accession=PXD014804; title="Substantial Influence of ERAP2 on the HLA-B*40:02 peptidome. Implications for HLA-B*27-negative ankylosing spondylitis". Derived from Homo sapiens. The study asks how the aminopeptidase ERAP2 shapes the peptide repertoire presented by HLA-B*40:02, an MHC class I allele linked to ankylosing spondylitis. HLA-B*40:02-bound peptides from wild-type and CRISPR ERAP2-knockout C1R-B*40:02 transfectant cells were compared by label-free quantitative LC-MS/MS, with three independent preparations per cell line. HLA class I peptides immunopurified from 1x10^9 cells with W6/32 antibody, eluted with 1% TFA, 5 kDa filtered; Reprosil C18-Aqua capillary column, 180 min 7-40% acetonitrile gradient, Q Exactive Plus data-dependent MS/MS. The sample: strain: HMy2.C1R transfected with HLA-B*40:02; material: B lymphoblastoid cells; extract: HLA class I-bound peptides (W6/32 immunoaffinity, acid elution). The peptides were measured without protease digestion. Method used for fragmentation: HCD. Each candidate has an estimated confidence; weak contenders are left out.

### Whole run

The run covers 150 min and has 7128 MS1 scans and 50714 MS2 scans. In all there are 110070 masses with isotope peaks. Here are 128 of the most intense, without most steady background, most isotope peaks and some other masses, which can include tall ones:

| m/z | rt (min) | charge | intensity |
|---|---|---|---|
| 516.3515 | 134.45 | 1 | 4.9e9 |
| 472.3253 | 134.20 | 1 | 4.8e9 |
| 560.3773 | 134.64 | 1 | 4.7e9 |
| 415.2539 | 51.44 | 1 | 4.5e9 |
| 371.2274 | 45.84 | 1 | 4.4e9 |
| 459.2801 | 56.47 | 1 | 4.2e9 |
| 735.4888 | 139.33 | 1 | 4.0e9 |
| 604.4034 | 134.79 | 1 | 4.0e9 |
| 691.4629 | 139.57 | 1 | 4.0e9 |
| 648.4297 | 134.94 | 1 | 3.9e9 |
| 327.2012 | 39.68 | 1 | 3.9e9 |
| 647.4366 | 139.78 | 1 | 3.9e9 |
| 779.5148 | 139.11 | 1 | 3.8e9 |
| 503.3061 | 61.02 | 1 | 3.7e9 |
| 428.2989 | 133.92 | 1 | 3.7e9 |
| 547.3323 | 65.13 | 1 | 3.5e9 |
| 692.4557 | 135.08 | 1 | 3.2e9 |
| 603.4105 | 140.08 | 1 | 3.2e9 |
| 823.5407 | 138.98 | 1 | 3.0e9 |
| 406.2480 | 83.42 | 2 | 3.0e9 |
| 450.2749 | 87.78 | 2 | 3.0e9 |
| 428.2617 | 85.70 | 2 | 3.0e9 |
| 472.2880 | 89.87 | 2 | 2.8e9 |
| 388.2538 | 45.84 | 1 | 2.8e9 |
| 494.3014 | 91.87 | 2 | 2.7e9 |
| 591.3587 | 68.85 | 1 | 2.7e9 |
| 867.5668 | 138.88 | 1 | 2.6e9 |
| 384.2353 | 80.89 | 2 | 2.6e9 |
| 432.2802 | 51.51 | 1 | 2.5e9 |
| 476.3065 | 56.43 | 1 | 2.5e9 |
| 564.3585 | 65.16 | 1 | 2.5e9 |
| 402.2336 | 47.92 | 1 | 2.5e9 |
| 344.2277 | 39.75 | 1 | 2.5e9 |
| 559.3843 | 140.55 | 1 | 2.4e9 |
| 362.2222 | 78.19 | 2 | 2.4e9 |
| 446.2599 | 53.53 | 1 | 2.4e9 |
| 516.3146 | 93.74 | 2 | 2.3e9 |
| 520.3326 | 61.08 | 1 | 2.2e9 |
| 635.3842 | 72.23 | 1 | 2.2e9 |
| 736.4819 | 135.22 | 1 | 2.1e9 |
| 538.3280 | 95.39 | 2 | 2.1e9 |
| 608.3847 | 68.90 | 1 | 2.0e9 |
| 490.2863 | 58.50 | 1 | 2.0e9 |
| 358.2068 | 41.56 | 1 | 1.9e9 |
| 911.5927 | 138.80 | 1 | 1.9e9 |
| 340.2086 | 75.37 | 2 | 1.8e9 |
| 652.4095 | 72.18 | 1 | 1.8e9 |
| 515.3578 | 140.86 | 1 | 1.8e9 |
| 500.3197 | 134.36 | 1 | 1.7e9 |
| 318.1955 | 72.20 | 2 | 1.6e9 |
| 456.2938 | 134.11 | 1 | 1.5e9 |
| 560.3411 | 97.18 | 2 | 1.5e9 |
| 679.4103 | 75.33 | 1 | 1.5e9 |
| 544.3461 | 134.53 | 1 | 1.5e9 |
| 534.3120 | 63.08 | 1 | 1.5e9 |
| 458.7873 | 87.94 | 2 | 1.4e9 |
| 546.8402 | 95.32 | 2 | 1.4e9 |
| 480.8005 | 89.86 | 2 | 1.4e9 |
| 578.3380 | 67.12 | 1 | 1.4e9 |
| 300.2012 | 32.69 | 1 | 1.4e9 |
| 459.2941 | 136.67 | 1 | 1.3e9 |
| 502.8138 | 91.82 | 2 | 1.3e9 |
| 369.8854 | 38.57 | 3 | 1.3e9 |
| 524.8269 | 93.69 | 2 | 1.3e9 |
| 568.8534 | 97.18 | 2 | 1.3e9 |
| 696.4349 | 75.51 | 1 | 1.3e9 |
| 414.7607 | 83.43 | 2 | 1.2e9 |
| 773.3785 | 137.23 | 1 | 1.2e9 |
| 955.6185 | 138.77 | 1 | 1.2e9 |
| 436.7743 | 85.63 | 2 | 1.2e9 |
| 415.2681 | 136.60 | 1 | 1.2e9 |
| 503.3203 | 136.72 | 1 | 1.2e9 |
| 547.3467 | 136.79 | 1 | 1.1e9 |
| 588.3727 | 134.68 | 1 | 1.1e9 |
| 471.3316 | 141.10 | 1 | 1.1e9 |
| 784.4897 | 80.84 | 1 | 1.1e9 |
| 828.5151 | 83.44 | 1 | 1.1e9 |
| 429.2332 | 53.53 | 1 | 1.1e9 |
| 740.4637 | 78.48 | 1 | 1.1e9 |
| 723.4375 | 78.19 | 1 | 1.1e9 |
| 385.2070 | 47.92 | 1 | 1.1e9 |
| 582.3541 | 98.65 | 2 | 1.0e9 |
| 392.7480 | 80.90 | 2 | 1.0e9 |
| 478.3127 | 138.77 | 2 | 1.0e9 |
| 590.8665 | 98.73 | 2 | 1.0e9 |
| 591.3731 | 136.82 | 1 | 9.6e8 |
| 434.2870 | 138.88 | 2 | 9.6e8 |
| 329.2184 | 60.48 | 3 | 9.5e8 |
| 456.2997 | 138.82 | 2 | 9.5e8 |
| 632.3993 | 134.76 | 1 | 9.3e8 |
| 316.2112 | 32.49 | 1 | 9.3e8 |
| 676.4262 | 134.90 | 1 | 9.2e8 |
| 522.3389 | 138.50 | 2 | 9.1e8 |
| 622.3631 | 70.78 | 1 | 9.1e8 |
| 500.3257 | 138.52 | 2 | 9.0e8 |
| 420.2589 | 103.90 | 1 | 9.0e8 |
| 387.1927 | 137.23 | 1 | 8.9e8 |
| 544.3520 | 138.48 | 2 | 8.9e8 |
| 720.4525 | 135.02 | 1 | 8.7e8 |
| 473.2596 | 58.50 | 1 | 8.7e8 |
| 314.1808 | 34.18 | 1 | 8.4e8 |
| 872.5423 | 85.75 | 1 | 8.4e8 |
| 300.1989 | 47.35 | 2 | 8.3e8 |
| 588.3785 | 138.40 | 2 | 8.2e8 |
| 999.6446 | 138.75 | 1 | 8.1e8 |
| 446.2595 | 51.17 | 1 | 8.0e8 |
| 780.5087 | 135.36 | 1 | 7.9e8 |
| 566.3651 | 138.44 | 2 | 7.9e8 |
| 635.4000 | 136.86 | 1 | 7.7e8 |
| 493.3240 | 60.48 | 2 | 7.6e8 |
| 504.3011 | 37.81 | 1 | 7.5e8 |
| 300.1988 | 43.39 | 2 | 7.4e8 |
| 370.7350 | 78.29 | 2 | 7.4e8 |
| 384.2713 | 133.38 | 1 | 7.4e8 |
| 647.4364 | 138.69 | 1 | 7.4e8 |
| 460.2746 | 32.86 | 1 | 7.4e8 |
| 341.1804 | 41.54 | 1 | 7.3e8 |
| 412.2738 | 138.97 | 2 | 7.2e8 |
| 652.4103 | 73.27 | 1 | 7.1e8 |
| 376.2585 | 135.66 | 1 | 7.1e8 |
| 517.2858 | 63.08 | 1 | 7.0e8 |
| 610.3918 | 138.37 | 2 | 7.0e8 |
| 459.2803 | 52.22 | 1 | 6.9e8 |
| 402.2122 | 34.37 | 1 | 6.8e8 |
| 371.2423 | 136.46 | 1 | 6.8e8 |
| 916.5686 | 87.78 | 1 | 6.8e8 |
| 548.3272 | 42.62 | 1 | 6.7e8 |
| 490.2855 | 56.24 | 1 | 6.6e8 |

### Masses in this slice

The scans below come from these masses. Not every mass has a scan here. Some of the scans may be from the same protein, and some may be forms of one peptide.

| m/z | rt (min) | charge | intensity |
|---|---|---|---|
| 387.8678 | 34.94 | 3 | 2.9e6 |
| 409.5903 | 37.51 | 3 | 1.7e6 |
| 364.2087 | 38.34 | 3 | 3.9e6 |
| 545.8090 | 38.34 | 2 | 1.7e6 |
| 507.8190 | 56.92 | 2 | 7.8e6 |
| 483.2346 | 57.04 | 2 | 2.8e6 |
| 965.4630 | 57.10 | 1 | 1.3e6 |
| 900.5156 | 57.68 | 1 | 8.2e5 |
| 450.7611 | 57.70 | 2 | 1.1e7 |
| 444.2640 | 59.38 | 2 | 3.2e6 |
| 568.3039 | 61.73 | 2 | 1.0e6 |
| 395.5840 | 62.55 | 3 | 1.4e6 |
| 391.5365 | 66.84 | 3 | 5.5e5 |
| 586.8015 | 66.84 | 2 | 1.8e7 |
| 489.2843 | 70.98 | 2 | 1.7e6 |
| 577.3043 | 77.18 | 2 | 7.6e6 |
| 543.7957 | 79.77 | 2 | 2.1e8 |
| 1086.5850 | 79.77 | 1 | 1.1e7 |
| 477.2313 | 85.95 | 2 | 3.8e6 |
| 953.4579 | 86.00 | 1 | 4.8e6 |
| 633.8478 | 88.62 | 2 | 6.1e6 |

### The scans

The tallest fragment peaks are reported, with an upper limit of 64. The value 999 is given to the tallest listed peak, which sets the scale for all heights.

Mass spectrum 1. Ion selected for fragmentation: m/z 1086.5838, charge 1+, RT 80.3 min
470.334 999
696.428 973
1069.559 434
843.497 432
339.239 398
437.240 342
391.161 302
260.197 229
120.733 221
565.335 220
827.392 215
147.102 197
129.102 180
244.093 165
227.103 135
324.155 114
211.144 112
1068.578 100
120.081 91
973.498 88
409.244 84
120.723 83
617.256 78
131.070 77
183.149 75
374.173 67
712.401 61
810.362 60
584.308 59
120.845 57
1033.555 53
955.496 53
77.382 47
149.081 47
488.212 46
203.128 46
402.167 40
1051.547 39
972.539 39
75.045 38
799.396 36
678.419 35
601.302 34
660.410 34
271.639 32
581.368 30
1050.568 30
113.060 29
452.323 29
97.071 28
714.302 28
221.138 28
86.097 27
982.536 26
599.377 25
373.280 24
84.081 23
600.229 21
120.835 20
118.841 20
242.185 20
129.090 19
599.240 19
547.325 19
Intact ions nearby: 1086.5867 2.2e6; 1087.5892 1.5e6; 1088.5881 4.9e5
Fragment matches: immonium K-NH3 84.08 | immonium L/I 86.10 | immonium F 120.08 | int. PI-CO 183.15 | int. PI 211.14 | int. PE 227.10 | y2-H2O 242.19 | b2 244.09 | y2 260.20 | int. PEP 324.16 | int. PIK 339.24 | y3 373.28 | int. EFP 374.17 | b3 391.16 | int. PEPI 437.24 | y4-H2O 452.32 | y4 470.33 | b4 488.21 | int. PEPIK 565.34 | y5-H2O 581.37 | b5-H2O 599.24 | y5 599.38 | b5-NH3 600.23 | b5 617.26 | y6-H2O 678.42 | y6 696.43 | b6 714.30 | a7 799.40 | b7-NH3 810.36 | b7 827.39 | y7 843.50 | b8 955.50 | y8 972.54 | p-H2O 1068.58 | p-NH3 1069.56
Proposed peptides:
* NEFPEPIKL (confidence 99%)
From: Ras-related protein Rab-7a (RAB7A, P51149)

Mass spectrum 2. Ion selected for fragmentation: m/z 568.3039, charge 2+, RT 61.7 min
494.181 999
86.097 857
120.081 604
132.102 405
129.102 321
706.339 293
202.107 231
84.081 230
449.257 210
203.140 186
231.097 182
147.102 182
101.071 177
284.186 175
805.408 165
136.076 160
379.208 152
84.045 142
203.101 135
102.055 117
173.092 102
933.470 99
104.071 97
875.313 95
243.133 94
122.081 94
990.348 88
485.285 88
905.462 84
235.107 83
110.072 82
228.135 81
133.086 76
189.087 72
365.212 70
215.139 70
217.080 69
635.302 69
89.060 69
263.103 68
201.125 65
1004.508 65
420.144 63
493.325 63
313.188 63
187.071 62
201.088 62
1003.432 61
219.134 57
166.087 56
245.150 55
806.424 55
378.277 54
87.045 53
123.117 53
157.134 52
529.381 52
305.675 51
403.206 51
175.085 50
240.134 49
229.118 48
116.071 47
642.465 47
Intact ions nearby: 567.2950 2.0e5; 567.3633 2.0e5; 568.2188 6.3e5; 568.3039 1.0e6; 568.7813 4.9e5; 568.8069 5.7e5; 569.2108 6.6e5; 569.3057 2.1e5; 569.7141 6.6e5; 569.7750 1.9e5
Fragment matches: immonium E-H2O 84.05 | immonium K-NH3 84.08 | immonium L/I 86.10 | immonium Q 101.07 | immonium E 102.06 | y1 132.10 | immonium Y 136.08 | y2 203.14 | b2-H2O 240.13 | y3-H2O 313.19 | b7++ 403.21 | b5 635.30 | b6 706.34 | b7 805.41 | b8 933.47 | b9 1004.51
Proposed peptides:
* KEYDVAVQAI (confidence 98%)
From: Cohesin subunit SA-2 (STAG2, Q8N3U4)

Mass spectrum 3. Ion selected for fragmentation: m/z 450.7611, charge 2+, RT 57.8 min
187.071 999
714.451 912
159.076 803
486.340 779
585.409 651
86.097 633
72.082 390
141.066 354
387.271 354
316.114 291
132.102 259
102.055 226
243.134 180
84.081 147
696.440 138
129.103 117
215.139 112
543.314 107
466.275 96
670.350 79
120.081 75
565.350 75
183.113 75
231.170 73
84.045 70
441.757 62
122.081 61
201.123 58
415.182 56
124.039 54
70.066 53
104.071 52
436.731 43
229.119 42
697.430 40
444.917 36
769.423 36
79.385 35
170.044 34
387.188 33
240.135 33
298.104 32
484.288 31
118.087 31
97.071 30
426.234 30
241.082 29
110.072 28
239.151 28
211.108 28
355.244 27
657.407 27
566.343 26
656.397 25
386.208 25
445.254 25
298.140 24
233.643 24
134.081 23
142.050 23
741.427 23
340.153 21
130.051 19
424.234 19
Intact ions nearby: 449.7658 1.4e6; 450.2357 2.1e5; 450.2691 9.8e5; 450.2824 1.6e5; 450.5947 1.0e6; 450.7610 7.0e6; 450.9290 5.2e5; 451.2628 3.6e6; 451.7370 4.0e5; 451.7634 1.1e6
Fragment matches: immonium V 72.08 | immonium E-H2O 84.05 | immonium L/I 86.10 | immonium E 102.06 | y1 132.10 | a2 159.08 | b2 187.07 | int. EV-CO 201.12 | int. EV-H2O 211.11 | int. EV 229.12 | y2 231.17 | b3-H2O 298.10 | b3 316.11 | int. VVR 355.24 | a4 387.19 | y3 387.27 | b4 415.18 | p-H2O++ 441.76 | int. EVVR 484.29 | y4 486.34 | y5 585.41 | b6 670.35 | y6-H2O 696.44 | y6-NH3 697.43 | y6 714.45 | a7 741.43 | b7 769.42
Proposed peptides:
* GEEVVRVL (confidence 99%)
From: Telomere length regulation protein TEL2 homolog (TELO2, Q9Y4R8)

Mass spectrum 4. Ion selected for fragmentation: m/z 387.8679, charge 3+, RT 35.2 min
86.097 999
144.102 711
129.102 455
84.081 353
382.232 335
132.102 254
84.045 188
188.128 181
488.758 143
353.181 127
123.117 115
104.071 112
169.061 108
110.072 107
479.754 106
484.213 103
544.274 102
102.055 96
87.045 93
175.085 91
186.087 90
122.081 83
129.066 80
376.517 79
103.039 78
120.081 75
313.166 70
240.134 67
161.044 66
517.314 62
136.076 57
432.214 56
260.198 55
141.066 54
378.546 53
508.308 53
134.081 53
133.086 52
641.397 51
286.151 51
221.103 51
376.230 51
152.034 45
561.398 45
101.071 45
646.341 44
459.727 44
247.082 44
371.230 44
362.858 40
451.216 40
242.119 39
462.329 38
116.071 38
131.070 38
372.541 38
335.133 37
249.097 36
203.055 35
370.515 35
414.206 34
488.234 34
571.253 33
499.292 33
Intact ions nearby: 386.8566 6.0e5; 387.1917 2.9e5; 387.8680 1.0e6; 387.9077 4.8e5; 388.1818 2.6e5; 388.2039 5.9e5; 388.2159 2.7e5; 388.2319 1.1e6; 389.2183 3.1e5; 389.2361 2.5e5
Fragment matches: no assignments
Proposed peptides: none found

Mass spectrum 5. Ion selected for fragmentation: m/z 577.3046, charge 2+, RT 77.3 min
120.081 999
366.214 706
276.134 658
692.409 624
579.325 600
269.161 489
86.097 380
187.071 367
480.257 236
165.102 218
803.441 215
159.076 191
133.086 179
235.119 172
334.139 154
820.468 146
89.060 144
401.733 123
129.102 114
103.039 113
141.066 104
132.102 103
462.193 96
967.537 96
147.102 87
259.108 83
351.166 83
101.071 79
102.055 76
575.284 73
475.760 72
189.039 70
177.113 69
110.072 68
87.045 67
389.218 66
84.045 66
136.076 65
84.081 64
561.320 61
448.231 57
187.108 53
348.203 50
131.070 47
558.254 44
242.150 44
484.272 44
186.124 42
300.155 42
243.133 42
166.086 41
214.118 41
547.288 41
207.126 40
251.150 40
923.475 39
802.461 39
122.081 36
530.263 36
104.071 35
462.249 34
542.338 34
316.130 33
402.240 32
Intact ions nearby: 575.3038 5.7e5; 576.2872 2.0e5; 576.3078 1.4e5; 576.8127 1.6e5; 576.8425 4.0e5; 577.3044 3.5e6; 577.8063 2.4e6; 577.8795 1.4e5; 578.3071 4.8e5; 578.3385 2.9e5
Fragment matches: immonium E-H2O 84.05 | immonium L/I 86.10 | immonium Q 101.07 | immonium E 102.06 | immonium H 110.07 | immonium F 120.08 | y1 132.10 | a2 159.08 | int. VN-CO 186.12 | b2 187.07 | int. PH-CO 207.13 | int. VN 214.12 | int. PH 235.12 | int. QI 242.15 | y2-H2O 251.15 | y2 269.16 | int. FQ 276.13 | b3-H2O 316.13 | b3 334.14 | y3-H2O 348.20 | y3 366.21 | int. FQI 389.22 | int. VNPH 448.23 | y4-H2O 462.25 | y8-NH3++ 475.76 | y4 480.26 | y8++ 484.27 | a5 547.29 | b5-NH3 558.25 | b5 575.28 | y5 579.33 | y6 692.41 | y7-NH3 803.44 | y7 820.47 | y8 967.54
Proposed peptides:
* GEFQIVNPHL (confidence 99%)
From: Ribonucleoside-diphosphate reductase large subunit (RRM1, P23921)

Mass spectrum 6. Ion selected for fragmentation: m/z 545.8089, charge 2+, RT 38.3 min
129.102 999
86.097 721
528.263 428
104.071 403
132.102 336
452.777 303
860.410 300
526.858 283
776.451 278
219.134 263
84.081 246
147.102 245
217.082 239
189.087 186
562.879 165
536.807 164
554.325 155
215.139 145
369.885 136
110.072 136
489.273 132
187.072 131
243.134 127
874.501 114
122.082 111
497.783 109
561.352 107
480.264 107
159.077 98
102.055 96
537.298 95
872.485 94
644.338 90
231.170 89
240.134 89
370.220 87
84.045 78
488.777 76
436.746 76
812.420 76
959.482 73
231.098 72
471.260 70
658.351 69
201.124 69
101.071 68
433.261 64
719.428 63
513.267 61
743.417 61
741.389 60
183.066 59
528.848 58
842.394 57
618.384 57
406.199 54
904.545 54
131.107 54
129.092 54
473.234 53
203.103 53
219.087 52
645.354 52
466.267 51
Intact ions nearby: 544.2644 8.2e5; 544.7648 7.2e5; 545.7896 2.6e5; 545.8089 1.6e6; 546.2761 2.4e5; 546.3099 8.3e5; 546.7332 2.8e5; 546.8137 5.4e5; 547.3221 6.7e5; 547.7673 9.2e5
Fragment matches: immonium E-H2O 84.05 | immonium K-NH3 84.08 | immonium L/I 86.10 | immonium E 102.06 | y1 132.10 | a2 159.08 | b2 187.07 | y2-H2O 201.12 | y2 219.13 | y4 433.26 | b9++ 436.75 | y9++ 452.78 | b10-H2O++ 471.26 | b5 473.23 | b10++ 480.26 | p-H2O++ 536.81 | p-NH3++ 537.30 | y6 618.38 | b7 658.35 | y7 719.43 | b8-H2O 741.39 | y8 776.45 | b9 872.49 | y9 904.55
Proposed peptides:
* GEKGTGKTLSL (confidence 99%)
From: Small ribosomal subunit protein mS29 (DAP3, P51398)

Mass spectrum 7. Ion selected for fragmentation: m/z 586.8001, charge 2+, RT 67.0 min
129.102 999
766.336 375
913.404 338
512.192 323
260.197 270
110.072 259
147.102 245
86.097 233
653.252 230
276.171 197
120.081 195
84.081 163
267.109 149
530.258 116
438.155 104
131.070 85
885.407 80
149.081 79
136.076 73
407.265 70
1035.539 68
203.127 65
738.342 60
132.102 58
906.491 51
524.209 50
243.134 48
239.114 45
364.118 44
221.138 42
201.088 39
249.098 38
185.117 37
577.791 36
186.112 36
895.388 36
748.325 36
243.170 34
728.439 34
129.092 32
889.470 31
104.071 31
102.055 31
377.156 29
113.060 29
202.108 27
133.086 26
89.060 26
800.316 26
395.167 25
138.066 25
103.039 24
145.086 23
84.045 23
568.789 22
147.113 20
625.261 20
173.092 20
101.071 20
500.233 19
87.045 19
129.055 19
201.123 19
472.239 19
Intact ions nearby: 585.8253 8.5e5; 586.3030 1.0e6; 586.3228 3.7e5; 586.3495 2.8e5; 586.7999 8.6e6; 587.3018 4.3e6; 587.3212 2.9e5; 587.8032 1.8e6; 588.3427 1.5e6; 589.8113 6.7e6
Fragment matches: immonium E-H2O 84.05 | immonium K-NH3 84.08 | immonium L/I 86.10 | immonium Q 101.07 | immonium E 102.06 | immonium H 110.07 | immonium F 120.08 | y1 132.10 | a2 239.11 | int. EI 243.13 | y2-NH3 243.17 | b2-H2O 249.10 | y2 260.20 | b2 267.11 | int. FK 276.17 | b3-H2O 377.16 | b3 395.17 | y3 407.27 | int. QEEI 500.23 | b4 524.21 | p-H2O++ 577.79 | a5 625.26 | b5 653.25 | a6 738.34 | b6-H2O 748.33 | b6 766.34 | a7 885.41 | y7-NH3 889.47 | b7-H2O 895.39 | y7 906.49 | b7 913.40 | y8 1035.54
Proposed peptides:
* HEQEEIFKL (confidence 99%)
From: Serine/threonine-protein kinase tousled-like 1 (TLK1, Q9UKI8) (or a close relative)

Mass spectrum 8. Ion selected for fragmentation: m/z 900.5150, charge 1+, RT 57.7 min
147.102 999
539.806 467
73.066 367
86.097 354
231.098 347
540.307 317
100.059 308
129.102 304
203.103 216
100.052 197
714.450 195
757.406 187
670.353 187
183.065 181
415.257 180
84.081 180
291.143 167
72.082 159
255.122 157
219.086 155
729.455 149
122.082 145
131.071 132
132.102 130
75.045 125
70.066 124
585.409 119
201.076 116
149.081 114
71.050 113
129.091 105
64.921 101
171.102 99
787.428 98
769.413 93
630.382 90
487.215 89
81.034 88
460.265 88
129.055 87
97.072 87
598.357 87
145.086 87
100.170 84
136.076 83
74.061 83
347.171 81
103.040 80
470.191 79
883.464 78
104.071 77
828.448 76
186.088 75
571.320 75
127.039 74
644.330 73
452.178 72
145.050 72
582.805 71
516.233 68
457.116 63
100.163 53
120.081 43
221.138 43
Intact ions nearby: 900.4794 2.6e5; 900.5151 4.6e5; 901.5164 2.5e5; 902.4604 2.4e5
Same neutral mass as scan 3, at another charge and at about the same time. The peaks in common include that scan's b6, y1, y5 and y6.
Fragment matches: immonium V 72.08 | immonium L/I 86.10 | y1 132.10 | y5 585.41 | b6 670.35 | y6 714.45
Proposed peptides:
* GEEVVRVL (confidence 90%)
From: Telomere length regulation protein TEL2 homolog (TELO2, Q9Y4R8)

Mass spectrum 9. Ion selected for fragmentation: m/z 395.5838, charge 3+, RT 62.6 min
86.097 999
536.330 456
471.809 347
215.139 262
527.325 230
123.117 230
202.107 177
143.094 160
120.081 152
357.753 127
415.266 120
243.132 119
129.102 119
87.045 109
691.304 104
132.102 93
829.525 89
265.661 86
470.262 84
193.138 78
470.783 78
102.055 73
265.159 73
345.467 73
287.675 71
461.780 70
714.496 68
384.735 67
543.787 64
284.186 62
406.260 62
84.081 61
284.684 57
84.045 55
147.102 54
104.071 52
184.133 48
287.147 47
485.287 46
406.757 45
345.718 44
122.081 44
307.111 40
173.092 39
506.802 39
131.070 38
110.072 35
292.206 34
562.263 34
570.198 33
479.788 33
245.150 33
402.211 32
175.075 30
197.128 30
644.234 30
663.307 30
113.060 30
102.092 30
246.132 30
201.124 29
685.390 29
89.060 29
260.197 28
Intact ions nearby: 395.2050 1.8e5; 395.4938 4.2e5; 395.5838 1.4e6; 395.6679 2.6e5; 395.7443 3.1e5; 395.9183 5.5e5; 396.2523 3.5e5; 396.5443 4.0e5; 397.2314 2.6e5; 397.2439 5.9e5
Fragment matches: immonium E-H2O 84.05 | immonium K-NH3 84.08 | immonium L/I 86.10 | immonium E 102.06 | y1 132.10 | a2 215.14 | b2 243.13 | y2 260.20 | y6++ 357.75 | y7-H2O++ 406.26 | y7-NH3++ 406.76 | y7++ 415.27 | y8++ 471.81 | b9++ 527.33 | y9++ 536.33 | y6 714.50 | y7 829.53
Proposed peptides:
* IELDGKRIKL (confidence 99%)
From: Ras-related protein Rab-8A (RAB8A, P61006)

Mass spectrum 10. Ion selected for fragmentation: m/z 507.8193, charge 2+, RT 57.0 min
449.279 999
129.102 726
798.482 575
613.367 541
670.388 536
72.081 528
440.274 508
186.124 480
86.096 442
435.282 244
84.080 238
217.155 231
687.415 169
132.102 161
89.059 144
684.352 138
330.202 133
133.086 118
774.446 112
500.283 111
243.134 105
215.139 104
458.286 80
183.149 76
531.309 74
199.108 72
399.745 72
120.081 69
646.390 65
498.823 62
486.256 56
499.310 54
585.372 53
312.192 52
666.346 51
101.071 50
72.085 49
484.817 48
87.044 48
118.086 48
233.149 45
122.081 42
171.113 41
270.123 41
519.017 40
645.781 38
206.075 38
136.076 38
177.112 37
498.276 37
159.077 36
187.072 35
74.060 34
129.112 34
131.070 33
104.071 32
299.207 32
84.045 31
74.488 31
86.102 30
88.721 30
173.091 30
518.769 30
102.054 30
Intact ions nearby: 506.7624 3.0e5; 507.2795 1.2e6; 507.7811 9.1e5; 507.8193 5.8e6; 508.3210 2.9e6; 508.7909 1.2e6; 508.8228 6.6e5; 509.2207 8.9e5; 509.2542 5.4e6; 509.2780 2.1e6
Fragment matches: immonium V 72.08 | immonium T 74.06 | immonium E-H2O 84.05 | immonium K-NH3 84.08 | immonium L/I 86.10 | immonium E 102.05 | y1 118.09 | a1 129.11 | int. LG 171.11 | int. GK 186.12 | int. TL 215.14 | y2 217.16 | int. LGK 299.21 | b7++ 399.75 | b8-H2O++ 440.27 | b8++ 449.28 | p-NH3++ 499.31 | b4 500.28 | a5 585.37 | b5 613.37 | b6 670.39 | b7 798.48
Proposed peptides:
* RETLLGKVV (confidence 98%)
From: Telomere length regulation protein TEL2 homolog (TELO2, Q9Y4R8)

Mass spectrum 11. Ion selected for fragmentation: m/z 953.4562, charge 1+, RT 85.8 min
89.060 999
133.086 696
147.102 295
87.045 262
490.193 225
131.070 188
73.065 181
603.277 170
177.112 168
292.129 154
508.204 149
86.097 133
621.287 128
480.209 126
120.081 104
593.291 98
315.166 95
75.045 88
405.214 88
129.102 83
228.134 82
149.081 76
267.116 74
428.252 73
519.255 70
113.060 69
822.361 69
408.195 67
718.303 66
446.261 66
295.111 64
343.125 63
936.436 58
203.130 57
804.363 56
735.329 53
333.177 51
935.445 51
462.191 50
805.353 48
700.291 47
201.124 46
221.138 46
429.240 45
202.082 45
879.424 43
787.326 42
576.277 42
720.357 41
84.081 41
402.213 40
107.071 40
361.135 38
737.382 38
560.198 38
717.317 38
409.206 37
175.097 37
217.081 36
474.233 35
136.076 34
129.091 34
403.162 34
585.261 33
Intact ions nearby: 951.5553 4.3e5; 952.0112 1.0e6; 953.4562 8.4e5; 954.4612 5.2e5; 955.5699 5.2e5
Fragment matches: immonium L/I 86.10 | immonium F 120.08 | y2-H2O 201.12 | b2 217.08 | int. SGF 292.13 | y3-H2O 315.17 | y3 333.18 | b4-H2O 343.13 | b4 361.14 | int. SGFL 405.21 | y4-H2O 428.25 | y4 446.26 | a5 480.21 | b5-H2O 490.19 | b5 508.20 | a6 593.29 | b6-H2O 603.28 | b6 621.29 | b7-H2O 717.32 | b7-NH3 718.30 | y7-NH3 720.36 | b7 735.33 | y7 737.38 | b8 822.36 | p-H2O 935.45 | p-NH3 936.44
Proposed peptides:
* SESGFLNSL (confidence 98%)
From: Interactor protein for cytohesin exchange factors 1 (IPCEF1, Q8WWN9) (or a close relative)

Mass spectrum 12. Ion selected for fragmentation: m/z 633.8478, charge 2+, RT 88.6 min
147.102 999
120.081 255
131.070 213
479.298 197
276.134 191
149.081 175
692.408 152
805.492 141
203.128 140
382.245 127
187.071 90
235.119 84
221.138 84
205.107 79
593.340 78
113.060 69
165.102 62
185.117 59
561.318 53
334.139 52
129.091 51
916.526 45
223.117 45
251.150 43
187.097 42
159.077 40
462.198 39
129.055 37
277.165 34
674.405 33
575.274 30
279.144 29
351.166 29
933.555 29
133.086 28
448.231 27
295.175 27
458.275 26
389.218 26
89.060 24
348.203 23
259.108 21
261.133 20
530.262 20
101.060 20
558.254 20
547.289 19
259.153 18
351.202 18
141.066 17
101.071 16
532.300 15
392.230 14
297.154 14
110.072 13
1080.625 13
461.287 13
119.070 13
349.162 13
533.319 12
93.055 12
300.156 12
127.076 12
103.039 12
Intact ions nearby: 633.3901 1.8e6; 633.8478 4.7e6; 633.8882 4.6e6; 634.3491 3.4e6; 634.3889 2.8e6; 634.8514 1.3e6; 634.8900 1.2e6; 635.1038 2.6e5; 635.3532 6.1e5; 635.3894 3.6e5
Relative to scan 5, the neutral mass is about 113.09 Da heavier. Shared peaks include scan 5's b2 and b3. Moved by the same mass: that scan's y2 to 382.25 (y3 here), y3 to 479.30 (y4 here), y4 to 593.34 (y5 here), y5 to 692.41 (y6 here), y6 to 805.49 (y7 here).
Fragment matches: immonium Q 101.07 | immonium H 110.07 | immonium F 120.08 | a2 159.08 | b2 187.07 | b3 334.14 | int. PHL 348.20 | int. NPH 349.16 | y3 382.25 | int. FQI 389.22 | int. VNPH 448.23 | y4-H2O 461.29 | b4 462.20 | y4 479.30 | y9-NH3++ 532.30 | b5-NH3 558.25 | y5 593.34 | y6 692.41 | y7 805.49 | y8-NH3 916.53 | y8 933.56 | y9 1080.63
Proposed peptides:
* GEFQIVNPHLL (confidence 99%)
From: Ribonucleoside-diphosphate reductase large subunit (RRM1, P23921)

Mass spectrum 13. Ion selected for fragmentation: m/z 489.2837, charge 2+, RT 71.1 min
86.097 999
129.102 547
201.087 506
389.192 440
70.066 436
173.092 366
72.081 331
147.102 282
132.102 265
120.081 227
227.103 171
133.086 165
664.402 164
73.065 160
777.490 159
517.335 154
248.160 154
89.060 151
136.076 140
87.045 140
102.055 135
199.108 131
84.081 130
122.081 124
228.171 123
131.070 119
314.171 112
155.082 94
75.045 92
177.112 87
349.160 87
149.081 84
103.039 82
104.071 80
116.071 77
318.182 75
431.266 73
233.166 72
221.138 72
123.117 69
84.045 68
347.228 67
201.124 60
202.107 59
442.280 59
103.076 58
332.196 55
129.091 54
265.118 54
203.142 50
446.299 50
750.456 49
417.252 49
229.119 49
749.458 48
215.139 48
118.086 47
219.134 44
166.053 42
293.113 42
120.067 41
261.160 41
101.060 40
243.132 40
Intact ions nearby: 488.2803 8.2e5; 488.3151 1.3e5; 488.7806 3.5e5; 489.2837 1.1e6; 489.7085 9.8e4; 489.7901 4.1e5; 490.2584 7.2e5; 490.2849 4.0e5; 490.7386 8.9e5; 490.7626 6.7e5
Fragment matches: immonium V 72.08 | immonium E-H2O 84.05 | immonium K-NH3 84.08 | immonium L/I 86.10 | y1-H2O 102.06 | y1 120.07 | immonium F 120.08 | a2 173.09 | b2 201.09 | y4-NH3++ 215.14 | y2 248.16 | b3 314.17 | int. FAV 318.18 | int. LFA 332.20 | y3 347.23 | int. FAVV 417.25 | int. LFAV 431.27 | y4 446.30 | y5 517.34 | y6 664.40 | y7 777.49
Proposed peptides:
* AELFAVVKT (confidence 90%)
From: Vacuolar protein sorting-associated protein 28 homolog (VPS28, Q9UK41)

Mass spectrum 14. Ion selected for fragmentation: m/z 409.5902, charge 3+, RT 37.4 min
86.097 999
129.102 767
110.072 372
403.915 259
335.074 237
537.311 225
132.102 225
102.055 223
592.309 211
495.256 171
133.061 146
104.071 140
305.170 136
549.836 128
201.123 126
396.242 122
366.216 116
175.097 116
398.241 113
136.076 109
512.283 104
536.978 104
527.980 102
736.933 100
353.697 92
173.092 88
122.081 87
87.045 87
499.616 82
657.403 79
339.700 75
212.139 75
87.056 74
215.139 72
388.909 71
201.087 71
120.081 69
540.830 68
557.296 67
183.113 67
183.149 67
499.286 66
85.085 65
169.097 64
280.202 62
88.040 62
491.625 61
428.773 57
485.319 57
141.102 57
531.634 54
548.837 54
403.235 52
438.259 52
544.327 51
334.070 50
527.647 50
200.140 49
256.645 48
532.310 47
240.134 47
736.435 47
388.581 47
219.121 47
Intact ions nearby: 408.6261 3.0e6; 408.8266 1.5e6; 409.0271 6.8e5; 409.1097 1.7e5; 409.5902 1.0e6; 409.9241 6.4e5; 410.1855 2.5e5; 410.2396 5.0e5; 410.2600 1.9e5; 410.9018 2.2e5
Fragment matches: immonium L/I 86.10 | immonium E 102.06 | y1 132.10 | b2-H2O 240.13 | p-NH3+++ 403.92 | y7++ 428.77 | y8++ 485.32 | y9-H2O++ 540.83 | y4 544.33 | y9++ 549.84 | y5 657.40
Proposed peptides:
* KEIAKLRQQL (confidence 85%)
* KELKALAQRGI (confidence 10%)
From: Protein FAM117B (FAM117B, Q6P1L5)

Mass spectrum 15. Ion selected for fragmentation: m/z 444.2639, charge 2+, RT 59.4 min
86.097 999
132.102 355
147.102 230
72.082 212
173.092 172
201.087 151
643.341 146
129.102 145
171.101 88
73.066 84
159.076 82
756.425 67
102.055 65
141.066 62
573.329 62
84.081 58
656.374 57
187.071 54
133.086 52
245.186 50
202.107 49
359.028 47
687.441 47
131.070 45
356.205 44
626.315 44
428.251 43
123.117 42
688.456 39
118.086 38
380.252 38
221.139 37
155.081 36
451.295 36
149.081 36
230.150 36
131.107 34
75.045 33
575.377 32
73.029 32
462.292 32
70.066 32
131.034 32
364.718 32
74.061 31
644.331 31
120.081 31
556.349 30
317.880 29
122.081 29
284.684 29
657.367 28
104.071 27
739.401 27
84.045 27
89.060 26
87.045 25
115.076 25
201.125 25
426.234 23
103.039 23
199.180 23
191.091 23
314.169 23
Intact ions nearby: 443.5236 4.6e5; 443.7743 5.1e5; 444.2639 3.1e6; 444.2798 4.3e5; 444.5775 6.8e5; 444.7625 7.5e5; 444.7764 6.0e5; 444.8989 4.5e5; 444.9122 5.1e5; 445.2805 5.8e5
Fragment matches: immonium V 72.08 | immonium T 74.06 | immonium E-H2O 84.05 | immonium K-NH3 84.08 | immonium L/I 86.10 | immonium E 102.06 | y1 132.10 | a2 173.09 | b2 201.09 | int. VT 201.13 | y2 245.19 | b4 428.25 | b6-NH3 626.32 | b6 643.34 | y6 687.44 | b7-NH3 739.40 | b7 756.43
Proposed peptides:
* AEKVTNLL (confidence 80%)
* AEINKSLL (confidence 10%)
From: Cohesin subunit SA-2 (STAG2, Q8N3U4), if the peptide is right

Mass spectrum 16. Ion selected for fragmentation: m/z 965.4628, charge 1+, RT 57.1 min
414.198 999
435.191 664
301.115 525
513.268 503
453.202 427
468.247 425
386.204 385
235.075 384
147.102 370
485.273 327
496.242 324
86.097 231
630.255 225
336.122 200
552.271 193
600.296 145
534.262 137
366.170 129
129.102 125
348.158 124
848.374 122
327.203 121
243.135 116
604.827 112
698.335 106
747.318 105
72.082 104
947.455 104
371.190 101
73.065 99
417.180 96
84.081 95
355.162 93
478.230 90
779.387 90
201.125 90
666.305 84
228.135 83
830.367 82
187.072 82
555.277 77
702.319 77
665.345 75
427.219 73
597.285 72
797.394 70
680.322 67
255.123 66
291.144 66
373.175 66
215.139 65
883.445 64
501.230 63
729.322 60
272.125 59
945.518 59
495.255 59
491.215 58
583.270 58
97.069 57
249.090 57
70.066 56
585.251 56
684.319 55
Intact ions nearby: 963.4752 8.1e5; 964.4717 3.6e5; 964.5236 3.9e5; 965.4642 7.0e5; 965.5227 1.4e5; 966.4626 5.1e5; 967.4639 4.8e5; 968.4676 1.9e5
Fragment matches: immonium V 72.08 | immonium L/I 86.10 | b2 187.07 | y2-H2O 201.13 | int. NL 228.14 | int. SM(+15.99) 235.08 | int. M(+15.99)T 249.09 | b3 301.12 | int. NLV 327.20 | int. SM(+15.99)T 336.12 | y3-H2O 348.16 | y3 366.17 | a4 386.20 | b4 414.20 | y4-H2O 435.19 | y4 453.20 | a5 485.27 | b5-H2O 495.26 | b5-NH3 496.24 | b5 513.27 | y5-H2O 534.26 | y5 552.27 | b6-NH3 583.27 | b6 600.30 | b7-H2O 729.32 | b8-H2O 830.37 | p-H2O 947.46
Proposed peptides:
* GENLVSM(+15.99)TV (confidence 99%)
From: Small nuclear ribonucleoprotein-associated proteins B and B' (SNRPB, P14678) (or a close relative)

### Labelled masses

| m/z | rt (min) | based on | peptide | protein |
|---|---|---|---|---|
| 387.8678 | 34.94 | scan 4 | unknown | - |
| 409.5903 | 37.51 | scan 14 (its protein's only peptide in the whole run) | KEIAKLRQQL | FAM117B (rests on one peptide) |
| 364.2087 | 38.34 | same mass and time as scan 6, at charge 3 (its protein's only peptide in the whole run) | GEKGTGKTLSL | DAP3 (rests on one peptide) |
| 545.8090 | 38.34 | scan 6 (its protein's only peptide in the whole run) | GEKGTGKTLSL | DAP3 (rests on one peptide) |
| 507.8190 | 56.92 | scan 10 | RETLLGKVV | TELO2 |
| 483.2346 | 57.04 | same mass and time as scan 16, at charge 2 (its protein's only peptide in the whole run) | GENLVSM(+15.99)TV | SNRPB (or a close relative) (rests on one peptide) |
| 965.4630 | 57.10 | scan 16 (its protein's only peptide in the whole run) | GENLVSM(+15.99)TV | SNRPB (or a close relative) (rests on one peptide) |
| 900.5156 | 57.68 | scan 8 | GEEVVRVL | TELO2 |
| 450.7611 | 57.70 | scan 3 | GEEVVRVL | TELO2 |
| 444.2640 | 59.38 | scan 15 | AEKVTNLL (uncertain) | STAG2, if the peptide is right |
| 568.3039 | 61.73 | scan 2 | KEYDVAVQAI | STAG2 |
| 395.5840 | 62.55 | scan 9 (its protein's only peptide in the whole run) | IELDGKRIKL | RAB8A (rests on one peptide) |
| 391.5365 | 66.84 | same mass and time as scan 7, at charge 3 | HEQEEIFKL | TLK1 (or a close relative) |
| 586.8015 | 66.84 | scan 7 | HEQEEIFKL | TLK1 (or a close relative) |
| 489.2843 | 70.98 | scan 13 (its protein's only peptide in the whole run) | AELFAVVKT | VPS28 (rests on one peptide) |
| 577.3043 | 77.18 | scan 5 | GEFQIVNPHL | RRM1 |
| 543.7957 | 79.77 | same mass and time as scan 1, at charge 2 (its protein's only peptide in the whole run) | NEFPEPIKL | RAB7A (rests on one peptide) |
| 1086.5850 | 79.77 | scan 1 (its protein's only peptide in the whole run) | NEFPEPIKL | RAB7A (rests on one peptide) |
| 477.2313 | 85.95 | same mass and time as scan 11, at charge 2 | SESGFLNSL | IPCEF1 (or a close relative) |
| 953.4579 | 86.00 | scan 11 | SESGFLNSL | IPCEF1 (or a close relative) |
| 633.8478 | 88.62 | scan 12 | GEFQIVNPHLL | RRM1 |

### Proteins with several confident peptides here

- Scans 3, 8 and 10: 2 peptides of Telomere length regulation protein TEL2 homolog (TELO2, Q9Y4R8). These scans cover residues 153-161 and 189-196 of its 837 residues.
- Scans 5 and 12: 2 peptides of Ribonucleoside-diphosphate reductase large subunit (RRM1, P23921). These scans cover residues 632-642 of its 792 residues.